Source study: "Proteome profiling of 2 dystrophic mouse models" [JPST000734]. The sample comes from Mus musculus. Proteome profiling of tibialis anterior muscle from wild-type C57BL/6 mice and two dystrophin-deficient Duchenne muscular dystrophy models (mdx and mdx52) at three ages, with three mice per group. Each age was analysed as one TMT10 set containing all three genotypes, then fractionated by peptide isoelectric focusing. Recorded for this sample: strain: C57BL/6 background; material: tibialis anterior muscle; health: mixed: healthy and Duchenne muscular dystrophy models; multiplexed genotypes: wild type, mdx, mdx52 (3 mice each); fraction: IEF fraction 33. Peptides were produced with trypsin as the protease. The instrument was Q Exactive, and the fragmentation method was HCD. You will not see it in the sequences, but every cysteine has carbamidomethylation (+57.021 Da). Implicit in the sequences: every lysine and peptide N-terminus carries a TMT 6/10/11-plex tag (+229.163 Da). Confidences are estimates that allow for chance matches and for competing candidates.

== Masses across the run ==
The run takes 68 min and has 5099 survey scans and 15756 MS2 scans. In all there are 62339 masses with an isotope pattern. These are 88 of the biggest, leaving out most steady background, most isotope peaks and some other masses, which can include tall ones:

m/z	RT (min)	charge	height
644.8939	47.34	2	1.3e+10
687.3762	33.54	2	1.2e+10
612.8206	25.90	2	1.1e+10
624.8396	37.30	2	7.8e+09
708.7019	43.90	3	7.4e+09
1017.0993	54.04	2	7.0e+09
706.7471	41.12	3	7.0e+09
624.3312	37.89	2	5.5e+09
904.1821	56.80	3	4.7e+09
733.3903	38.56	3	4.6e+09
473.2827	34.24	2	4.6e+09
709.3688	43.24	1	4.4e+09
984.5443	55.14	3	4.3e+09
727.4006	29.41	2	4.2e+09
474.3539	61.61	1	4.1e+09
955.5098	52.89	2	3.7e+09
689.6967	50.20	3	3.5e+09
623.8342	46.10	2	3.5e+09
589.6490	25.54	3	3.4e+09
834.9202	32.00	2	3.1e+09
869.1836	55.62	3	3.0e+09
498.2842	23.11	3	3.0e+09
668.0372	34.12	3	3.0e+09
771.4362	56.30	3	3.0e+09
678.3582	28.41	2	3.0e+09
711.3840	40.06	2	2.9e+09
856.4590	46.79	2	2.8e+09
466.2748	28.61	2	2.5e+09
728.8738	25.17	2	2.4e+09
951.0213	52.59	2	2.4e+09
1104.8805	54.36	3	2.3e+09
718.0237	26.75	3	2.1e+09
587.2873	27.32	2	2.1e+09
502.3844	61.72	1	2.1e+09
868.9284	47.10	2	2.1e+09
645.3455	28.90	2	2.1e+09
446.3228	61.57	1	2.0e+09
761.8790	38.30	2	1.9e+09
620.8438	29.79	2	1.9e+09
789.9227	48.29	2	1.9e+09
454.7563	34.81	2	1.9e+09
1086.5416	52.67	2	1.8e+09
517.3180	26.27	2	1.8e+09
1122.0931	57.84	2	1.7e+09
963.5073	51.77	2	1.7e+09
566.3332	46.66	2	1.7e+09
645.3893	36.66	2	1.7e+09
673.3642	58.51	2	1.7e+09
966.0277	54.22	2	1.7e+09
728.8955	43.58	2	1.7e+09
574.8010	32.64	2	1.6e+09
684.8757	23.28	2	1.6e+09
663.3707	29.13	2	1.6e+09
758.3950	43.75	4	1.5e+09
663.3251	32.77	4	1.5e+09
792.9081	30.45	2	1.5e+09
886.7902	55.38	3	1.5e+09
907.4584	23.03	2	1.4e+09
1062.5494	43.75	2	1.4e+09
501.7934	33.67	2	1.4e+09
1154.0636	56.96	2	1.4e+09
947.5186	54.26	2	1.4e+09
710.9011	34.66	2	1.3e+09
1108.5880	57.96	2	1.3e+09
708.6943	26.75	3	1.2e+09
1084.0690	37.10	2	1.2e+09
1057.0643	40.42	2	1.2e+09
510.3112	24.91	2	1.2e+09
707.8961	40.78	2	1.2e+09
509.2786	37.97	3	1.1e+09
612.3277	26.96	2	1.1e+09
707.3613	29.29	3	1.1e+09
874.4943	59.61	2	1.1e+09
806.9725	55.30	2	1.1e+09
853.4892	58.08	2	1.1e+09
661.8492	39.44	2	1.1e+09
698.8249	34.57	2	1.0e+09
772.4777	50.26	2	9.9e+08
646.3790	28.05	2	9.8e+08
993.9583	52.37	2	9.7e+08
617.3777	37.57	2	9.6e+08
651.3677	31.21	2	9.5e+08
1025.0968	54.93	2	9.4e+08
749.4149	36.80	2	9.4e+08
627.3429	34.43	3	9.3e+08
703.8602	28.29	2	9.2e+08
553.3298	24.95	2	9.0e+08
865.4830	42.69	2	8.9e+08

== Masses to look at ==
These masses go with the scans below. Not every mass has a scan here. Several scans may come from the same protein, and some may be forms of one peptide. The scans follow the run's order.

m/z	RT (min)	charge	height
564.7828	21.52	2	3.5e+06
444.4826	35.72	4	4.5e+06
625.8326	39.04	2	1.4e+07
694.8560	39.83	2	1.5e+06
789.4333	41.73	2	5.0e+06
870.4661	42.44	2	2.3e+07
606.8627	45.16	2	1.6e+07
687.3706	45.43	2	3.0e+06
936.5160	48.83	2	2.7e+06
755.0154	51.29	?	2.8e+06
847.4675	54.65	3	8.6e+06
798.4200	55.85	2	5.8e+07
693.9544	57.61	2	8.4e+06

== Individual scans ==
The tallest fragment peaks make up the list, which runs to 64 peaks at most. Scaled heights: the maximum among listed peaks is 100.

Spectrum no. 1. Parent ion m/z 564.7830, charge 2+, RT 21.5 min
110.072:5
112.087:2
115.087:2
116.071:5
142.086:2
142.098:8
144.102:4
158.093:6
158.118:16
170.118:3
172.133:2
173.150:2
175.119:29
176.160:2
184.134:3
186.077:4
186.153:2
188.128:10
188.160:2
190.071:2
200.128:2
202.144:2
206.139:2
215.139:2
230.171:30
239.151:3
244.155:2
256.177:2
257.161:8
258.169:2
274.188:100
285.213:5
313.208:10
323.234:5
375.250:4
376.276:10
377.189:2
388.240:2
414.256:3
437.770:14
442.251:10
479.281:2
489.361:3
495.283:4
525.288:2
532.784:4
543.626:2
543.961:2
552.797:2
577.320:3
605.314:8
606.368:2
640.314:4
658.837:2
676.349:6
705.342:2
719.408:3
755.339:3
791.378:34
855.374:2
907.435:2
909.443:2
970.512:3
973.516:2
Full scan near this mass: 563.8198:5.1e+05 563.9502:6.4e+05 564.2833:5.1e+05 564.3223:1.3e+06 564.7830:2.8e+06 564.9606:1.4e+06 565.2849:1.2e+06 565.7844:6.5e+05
Best match: M(ox)EYADVR, high, 85%
Peaks accounted for: y(2) 274.188, b(5)-CH4SO 791.378, whole tag 230.171, y(1) 175.119, b(2)-CH4SO 442.251, y(5)-H2O 605.314, y(2)-NH3 257.161, y(1)-NH3 158.093, b(4)-CH4SO 676.349, p-CH4SO++ 532.784, b(5) 855.374, y(2)-H2O 256.177, imm(R-NH3) 112.087

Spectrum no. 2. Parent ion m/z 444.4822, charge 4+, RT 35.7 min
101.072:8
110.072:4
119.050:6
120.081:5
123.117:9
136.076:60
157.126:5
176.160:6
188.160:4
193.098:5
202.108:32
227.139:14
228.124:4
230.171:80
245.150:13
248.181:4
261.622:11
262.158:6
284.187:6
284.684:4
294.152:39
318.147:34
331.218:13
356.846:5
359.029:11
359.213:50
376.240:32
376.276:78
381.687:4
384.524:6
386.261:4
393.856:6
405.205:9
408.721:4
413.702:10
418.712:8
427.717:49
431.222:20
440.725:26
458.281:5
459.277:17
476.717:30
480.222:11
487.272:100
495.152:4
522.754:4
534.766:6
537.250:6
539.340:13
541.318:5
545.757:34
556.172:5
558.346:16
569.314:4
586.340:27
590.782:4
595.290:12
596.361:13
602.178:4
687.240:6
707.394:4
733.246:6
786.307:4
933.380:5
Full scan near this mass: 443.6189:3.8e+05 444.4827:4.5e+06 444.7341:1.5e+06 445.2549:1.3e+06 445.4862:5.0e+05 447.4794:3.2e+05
Best match: unknown

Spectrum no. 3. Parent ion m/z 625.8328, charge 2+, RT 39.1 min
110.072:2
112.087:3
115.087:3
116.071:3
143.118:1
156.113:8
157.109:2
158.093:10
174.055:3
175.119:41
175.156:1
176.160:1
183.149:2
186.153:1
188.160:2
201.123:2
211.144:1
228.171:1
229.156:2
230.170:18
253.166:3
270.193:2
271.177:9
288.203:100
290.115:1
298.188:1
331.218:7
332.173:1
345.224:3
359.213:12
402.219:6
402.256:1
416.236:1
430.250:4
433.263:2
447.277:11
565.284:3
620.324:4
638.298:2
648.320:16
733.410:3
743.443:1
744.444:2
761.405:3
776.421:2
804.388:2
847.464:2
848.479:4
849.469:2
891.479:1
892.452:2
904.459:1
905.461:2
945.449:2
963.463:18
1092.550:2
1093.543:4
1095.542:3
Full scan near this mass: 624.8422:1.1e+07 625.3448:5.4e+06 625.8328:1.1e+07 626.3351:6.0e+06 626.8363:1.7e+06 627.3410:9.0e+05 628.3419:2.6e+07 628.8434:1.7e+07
Best match: EAW(diox)ISDIR, high, 90%
Peaks accounted for: y(2) 288.203, y(1) 175.119, whole tag 230.170, b(6) 963.463, b(3) 648.320, b(1) 359.213, y(1)-NH3 158.093, y(2)-NH3 271.177, a(1) 331.218, b(2) 430.250, a(3) 620.324, b(4) 761.405, imm(R-NH3) 112.087, a(4) 733.410, y(1)-H2O 157.109, y(2)-H2O 270.193, y(7) 892.452, b(6)-H2O 945.449, int IS 201.123, y(6)-NH3 804.388, a(2) 402.256, int AW(diox) 290.115

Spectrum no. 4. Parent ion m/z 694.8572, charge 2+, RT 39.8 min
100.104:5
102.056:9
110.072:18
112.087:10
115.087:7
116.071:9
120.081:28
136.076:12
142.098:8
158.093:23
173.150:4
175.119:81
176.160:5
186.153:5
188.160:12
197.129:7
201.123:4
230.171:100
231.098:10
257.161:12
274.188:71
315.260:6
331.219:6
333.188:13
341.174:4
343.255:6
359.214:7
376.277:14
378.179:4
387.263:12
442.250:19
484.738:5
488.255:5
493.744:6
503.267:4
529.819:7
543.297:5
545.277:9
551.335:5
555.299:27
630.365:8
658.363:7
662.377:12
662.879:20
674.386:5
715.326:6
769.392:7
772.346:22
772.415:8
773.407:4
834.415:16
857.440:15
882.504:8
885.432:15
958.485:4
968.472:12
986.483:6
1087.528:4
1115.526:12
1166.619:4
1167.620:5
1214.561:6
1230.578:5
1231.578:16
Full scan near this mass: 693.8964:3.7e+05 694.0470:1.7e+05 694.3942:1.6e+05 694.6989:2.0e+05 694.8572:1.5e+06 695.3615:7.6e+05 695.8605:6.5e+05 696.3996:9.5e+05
Best match: LDD(-h2o)CGLTEVR, low, 45%; else LD(-h2o)DCGLTEVR, low, 45%
Too few site-determining ions to place the modification firmly.
Peaks accounted for, taking the likeliest candidate: whole tag 230.171, y(1) 175.119, y(2) 274.188, b(3) 555.299, y(1)-NH3 158.093, b(5) 772.346, y(7) 834.415, b(6) 885.432, a(6) 857.440, b(8) 1115.526, y(2)-NH3 257.161, b(7)-H2O 968.472, imm(R-NH3) 112.087, imm(E) 102.056, a(1) 315.260, b(7) 986.483, b(1) 343.255, b(4) 715.326, y(6) 674.386, a(7) 958.485, a(8) 1087.528

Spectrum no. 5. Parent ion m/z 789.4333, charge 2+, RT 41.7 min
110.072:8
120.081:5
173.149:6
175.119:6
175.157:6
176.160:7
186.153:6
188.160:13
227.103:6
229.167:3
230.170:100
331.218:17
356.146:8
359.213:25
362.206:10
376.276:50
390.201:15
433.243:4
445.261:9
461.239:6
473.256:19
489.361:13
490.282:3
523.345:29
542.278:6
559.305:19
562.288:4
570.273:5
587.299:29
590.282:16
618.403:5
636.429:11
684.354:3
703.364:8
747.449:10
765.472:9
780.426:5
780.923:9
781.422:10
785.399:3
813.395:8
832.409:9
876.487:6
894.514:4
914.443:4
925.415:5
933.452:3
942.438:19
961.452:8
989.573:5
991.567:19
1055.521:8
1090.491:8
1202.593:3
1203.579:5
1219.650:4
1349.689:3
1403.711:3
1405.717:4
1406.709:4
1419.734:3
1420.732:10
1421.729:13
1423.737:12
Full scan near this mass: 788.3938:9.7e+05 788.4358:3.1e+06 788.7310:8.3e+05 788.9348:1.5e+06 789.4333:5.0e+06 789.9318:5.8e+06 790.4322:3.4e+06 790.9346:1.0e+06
Best match: ENNPEEIFK, very high, 99%
Peaks accounted for: whole tag 230.170, y(1) 376.276, b(3) 587.299, y(2) 523.345, b(1) 359.213, y(6) 991.567, b(6) 942.438, a(3) 559.305, b(2) 473.256, a(1) 331.218, int EIF 390.201, y(3) 636.429, p-NH3++ iso1 781.422, a(2) 445.261, y(4) 765.472, p-NH3++ 780.923, int PEE 356.146, b(5) 813.395, b(7) 1055.521, int PE 227.103, imm(F) 120.081, b(3)-NH3 570.273, b(6)-NH3 925.415, p-H2O++ 780.426, y(8) 1219.650, a(6) 914.443, y(5) 894.514, b(4) 684.354, b(8) 1202.593, a(5) 785.399
Further peaks fit a co-eluting peptide: CAELEEELK (2+, m/z 789.93): b(2) 461.239, y(2) 489.361, b(3) 590.282, y(3) 618.403, b(4) 703.364, y(4) 747.449, b(5) 832.409, y(5) 876.487, b(6) 961.452, y(6) 989.573, b(7) 1090.491, b(8) 1203.579

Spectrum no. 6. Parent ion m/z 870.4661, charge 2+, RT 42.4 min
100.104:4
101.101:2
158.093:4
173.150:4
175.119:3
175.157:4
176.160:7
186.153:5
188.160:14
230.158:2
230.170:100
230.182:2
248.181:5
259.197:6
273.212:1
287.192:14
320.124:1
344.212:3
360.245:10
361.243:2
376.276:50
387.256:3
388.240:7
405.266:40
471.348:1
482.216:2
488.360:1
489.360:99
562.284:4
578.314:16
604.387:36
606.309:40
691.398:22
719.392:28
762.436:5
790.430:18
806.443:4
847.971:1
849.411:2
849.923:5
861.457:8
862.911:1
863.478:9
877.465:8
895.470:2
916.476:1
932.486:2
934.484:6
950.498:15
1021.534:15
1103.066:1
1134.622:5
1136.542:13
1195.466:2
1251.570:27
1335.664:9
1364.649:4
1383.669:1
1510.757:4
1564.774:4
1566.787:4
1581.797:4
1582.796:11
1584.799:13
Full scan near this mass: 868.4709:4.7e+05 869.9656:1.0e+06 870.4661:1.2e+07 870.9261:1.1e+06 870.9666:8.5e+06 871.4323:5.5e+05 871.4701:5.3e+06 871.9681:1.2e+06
Best match: GTW(diox)LASGSDDLK, high, 90%
Peaks accounted for: whole tag 230.170, y(2) 489.360, y(1) 376.276, b(3) 606.309, y(3) 604.387, b(4) 719.392, b(10) 1251.570, a(4) 691.398, b(5) 790.430, a(3) 578.314, y(7) 950.498, b(1) 287.192, b(9) 1136.542, a(2) 360.245, y(10)-NH3 1335.664, b(6) 877.465, p-H2O++ 861.457, b(2) 388.240, a(1) 259.197, b(7) 934.484, a(5) 762.436, y(9) 1134.622, y(5) 806.443, b(11) 1364.649, y(7)-H2O 932.486, b(7)-H2O 916.476, int TW(diox) 320.124, y(2)-H2O 471.348

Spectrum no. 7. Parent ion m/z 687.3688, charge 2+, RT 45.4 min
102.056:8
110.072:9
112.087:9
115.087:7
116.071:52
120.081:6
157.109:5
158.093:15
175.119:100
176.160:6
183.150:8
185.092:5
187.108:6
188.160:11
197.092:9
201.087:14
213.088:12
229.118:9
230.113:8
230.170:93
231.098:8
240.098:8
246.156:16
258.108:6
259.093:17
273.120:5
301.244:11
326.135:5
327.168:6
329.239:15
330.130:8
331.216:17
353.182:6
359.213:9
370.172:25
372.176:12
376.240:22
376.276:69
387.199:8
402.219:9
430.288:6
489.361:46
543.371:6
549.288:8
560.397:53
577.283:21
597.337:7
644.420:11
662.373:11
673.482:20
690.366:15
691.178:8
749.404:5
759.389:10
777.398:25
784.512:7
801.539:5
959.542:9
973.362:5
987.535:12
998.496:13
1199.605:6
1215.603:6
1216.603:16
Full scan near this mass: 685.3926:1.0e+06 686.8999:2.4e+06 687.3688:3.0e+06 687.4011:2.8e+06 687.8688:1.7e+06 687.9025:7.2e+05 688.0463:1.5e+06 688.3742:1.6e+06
Best match: EW(diox)LSPLPDR, high, 90%
Peaks accounted for: y(1) 175.119, whole tag 230.170, y(3)-NH3 370.172, b(4) 777.398, b(2) 577.283, a(1) 331.216, y(1)-NH3 158.093, b(3) 690.366, y(8)-NH3 998.496, b(6) 987.535, a(3) 662.373, b(4)-H2O 759.389, imm(R-NH3) 112.087, a(6) 959.542, b(1) 359.213, a(2) 549.288, y(3) 387.199, imm(E) 102.056, y(5) 597.337, b(8) 1199.605, y(1)-H2O 157.109, a(4) 749.404, y(2)-NH3 273.120

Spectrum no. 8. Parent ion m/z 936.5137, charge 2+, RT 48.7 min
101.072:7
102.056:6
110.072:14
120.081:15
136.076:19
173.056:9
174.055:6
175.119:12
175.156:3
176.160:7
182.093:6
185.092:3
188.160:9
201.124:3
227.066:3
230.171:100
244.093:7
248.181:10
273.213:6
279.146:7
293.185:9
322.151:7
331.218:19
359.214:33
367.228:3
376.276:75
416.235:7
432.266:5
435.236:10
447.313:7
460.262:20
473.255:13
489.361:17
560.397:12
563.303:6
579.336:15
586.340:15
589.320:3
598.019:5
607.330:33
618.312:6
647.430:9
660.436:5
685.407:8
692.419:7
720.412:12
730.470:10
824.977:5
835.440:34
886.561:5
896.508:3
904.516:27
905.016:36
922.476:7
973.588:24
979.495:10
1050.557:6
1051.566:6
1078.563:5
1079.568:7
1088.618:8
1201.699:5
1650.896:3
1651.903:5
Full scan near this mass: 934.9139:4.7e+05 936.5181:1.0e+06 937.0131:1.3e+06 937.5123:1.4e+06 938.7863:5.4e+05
Best match: ETFIDSGVM(ox)SAIK, very high, 99%
Peaks accounted for: whole tag 230.171, y(1) 376.276, p-CH4SO++ iso1 905.016, b(5) 835.440, b(1) 359.214, b(3) 607.330, p-CH4SO++ 904.516, y(8)-CH4SO 973.588, b(2) 460.262, a(1) 331.218, y(2) 489.361, imm(F) 120.081, a(3) 579.336, y(3) 560.397, b(4) 720.412, y(5)-CH4SO 730.470, b(7) 979.495, y(4) 647.430, y(9)-CH4SO 1088.618, a(4) 692.419, b(6) 922.476, imm(E) 102.056, y(10)-CH4SO 1201.699, a(2) 432.266, b(8) 1078.563, y(7)-CH4SO 886.561, b(3)-H2O 589.320

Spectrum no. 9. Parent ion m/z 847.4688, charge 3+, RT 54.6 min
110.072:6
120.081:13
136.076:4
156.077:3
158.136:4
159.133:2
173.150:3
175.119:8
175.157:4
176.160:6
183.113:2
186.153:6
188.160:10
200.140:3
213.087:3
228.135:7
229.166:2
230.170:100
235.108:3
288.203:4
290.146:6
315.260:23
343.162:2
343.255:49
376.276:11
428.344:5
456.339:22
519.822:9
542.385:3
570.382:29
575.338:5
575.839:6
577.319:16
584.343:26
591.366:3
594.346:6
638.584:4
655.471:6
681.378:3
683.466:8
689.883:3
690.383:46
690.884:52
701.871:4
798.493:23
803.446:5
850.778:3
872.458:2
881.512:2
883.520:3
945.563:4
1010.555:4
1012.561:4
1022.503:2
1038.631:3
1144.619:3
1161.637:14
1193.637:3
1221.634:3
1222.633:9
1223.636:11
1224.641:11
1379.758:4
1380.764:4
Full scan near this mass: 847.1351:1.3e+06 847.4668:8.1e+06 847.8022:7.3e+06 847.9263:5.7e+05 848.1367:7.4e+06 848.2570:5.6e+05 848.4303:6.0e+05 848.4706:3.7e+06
Best match: LINIDFTDPDESKW(diox)K, high, 90%
Peaks accounted for: whole tag 230.170, y(7)++ iso1 690.884, b(1) 343.255, y(7)++ 690.383, b(3) 570.382, y(5)++ 584.343, a(1) 315.260, b(5) 798.493, b(2) 456.339, y(2)-NH3 577.319, b(8) 1161.637, imm(F) 120.081, y(1) 376.276, y(4)++ 519.822, b(4) 683.466, int IN 228.135, a(4) 655.471, y(5)-H2O++ iso1 575.839, y(2) 594.346, y(5)-H2O++ 575.338, a(2) 428.344, y(7) iso1 1380.764, y(7) 1379.758, b(6) 945.563, a(3) 542.385, int IN-CO 200.140, int DP 213.087, y(7)-H2O++ 681.378, y(4) 1038.631, b(8)-NH3 1144.619, int NID 343.162

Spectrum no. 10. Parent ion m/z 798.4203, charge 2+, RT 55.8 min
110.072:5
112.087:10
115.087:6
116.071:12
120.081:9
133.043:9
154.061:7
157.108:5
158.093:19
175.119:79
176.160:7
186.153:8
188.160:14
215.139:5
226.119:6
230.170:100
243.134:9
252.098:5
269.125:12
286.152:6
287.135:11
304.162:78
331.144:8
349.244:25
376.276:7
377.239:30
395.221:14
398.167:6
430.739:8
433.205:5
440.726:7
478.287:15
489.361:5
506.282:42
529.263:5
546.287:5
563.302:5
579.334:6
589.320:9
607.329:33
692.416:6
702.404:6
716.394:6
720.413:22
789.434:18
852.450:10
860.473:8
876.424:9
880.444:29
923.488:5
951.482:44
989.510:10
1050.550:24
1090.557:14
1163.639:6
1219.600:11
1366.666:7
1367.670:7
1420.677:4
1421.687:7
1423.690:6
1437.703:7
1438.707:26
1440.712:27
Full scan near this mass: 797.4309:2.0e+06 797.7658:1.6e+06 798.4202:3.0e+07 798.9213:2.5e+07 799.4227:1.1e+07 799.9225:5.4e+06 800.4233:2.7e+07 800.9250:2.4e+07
Best match: FETLCAVLEER, very high, 99%
Peaks accounted for: whole tag 230.170, y(1) 175.119, y(2) 304.162, b(6) 951.482, b(2) 506.282, b(3) 607.329, b(1) 377.239, b(5) 880.444, a(1) 349.244, b(7) 1050.550, b(4) 720.413, y(1)-NH3 158.093, a(2) 478.287, y(9) 1090.557, y(10) 1219.600, y(2)-NH3 287.135, imm(R-NH3) 112.087, a(5) 852.450, y(8) 989.510, b(3)-H2O 589.320, imm(C(cam)) 133.043, imm(F) 120.081, y(7) 876.424, int LE 243.134, int CAV 331.144, a(3) 579.334, y(6) 716.394, b(8) 1163.639, a(4) 692.416, b(4)-H2O 702.404, y(2)-H2O 286.152, y(4)-NH3 529.263, a(6) 923.488, int TL 215.139, y(4) 546.287, y(3) 433.205, y(1)-H2O 157.108

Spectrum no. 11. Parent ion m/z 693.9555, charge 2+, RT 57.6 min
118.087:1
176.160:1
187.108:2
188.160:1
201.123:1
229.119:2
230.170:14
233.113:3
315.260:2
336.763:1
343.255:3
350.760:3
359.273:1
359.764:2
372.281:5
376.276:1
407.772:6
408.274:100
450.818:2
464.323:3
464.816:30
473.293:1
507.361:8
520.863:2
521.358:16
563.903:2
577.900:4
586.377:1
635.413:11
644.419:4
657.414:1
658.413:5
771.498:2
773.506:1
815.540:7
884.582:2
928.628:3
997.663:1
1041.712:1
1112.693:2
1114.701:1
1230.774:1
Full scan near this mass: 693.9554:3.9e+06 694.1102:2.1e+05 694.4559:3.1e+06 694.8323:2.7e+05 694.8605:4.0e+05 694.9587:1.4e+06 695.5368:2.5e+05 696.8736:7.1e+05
Best match: LKDIILDV, very high, 99%
Peaks accounted for: b(4)++ 464.816, b(5)++ 521.358, whole tag 230.170, b(7)++ 635.413, b(3) 815.540, b(6)++ 577.900, b(1) 343.255, y(2) 233.113, b(4) 928.628, a(1) 315.260, int KDI 586.377, b(5) 1041.712, y(1) 118.087

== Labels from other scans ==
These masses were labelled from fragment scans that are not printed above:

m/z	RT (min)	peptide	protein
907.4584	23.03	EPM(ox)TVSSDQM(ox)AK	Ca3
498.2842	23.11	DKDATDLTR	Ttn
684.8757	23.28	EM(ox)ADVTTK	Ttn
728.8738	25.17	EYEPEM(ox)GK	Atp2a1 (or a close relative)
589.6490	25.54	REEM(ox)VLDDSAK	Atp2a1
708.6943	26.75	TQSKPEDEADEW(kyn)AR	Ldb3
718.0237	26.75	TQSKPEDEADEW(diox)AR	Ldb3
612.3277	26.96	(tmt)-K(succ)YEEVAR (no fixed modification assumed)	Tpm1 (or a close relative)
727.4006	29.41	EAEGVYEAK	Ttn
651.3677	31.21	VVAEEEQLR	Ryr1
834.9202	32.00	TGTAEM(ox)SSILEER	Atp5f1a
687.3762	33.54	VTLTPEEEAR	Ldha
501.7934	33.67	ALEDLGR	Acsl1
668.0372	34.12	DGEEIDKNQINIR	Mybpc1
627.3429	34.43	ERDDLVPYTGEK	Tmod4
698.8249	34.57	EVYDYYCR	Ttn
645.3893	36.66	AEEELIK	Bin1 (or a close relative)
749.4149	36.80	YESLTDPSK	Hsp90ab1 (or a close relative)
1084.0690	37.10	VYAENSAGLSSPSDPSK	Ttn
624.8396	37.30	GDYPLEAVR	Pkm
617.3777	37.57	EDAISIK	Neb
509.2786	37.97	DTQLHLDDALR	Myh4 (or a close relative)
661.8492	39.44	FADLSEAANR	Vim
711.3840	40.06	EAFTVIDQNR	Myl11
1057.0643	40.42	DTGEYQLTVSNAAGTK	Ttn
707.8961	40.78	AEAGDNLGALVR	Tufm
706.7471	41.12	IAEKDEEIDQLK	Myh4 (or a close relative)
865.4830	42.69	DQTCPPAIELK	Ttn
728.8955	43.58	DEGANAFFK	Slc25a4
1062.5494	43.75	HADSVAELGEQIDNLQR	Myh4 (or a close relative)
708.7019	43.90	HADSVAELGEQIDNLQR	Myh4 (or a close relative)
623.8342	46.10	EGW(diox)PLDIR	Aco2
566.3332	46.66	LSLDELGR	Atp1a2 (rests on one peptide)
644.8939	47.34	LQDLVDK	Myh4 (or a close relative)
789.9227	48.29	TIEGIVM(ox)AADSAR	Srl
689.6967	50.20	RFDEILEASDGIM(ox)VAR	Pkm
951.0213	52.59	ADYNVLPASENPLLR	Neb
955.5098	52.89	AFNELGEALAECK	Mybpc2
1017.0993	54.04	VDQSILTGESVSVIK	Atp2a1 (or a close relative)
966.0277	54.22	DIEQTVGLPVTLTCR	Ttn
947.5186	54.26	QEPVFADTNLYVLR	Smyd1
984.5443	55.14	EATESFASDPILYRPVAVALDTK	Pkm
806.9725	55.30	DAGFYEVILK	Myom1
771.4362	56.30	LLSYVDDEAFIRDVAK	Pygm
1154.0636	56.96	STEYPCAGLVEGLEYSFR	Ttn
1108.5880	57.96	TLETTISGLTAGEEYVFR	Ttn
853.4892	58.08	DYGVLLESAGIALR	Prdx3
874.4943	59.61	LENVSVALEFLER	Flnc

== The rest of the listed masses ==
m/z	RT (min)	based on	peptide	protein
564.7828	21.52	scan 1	M(ox)EYADVR	Rabggta
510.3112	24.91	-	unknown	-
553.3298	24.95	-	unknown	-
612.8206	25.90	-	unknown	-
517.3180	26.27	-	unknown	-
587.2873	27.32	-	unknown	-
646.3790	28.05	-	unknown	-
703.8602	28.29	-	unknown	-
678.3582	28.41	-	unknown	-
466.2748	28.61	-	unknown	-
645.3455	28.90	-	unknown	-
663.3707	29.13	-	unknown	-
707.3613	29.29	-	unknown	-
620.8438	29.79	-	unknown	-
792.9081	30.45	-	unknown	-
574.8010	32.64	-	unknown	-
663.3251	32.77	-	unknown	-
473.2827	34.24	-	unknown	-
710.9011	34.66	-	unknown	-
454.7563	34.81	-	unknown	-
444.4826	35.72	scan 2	unknown	-
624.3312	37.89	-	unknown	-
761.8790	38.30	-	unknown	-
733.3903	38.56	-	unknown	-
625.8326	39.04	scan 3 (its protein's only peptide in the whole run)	EAW(diox)ISDIR	Coro7 (rests on one peptide)
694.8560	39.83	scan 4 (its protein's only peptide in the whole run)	LDD(-h2o)CGLTEVR (site uncertain)	Rnh1 (rests on one peptide)
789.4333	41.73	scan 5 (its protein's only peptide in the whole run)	ENNPEEIFK	Hemk2 (rests on one peptide)
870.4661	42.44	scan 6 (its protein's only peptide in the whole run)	GTW(diox)LASGSDDLK	Dcaf8 (rests on one peptide)
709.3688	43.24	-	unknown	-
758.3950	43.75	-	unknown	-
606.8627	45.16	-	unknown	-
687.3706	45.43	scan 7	EW(diox)LSPLPDR	Iws1
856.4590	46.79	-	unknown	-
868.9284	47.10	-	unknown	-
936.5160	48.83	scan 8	ETFIDSGVM(ox)SAIK	Iws1
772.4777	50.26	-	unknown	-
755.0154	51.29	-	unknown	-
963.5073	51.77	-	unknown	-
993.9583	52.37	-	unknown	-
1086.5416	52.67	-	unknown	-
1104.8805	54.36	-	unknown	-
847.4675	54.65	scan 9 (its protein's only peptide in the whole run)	LINIDFTDPDESKW(diox)K	Prep (rests on one peptide)
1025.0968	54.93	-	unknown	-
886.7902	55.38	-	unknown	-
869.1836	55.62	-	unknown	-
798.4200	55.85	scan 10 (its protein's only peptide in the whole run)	FETLCAVLEER	Trim54 (rests on one peptide)
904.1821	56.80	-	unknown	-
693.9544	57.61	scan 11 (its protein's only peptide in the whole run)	LKDIILDV	Rlig1 (rests on one peptide)
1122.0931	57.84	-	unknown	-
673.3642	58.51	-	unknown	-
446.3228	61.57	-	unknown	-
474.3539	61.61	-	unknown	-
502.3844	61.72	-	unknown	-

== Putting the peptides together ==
- Scans 7 and 8: 2 peptides of Protein IWS1 homolog (Iws1, Q8C1D8). These scans cover residues 552-573 of its 766 residues.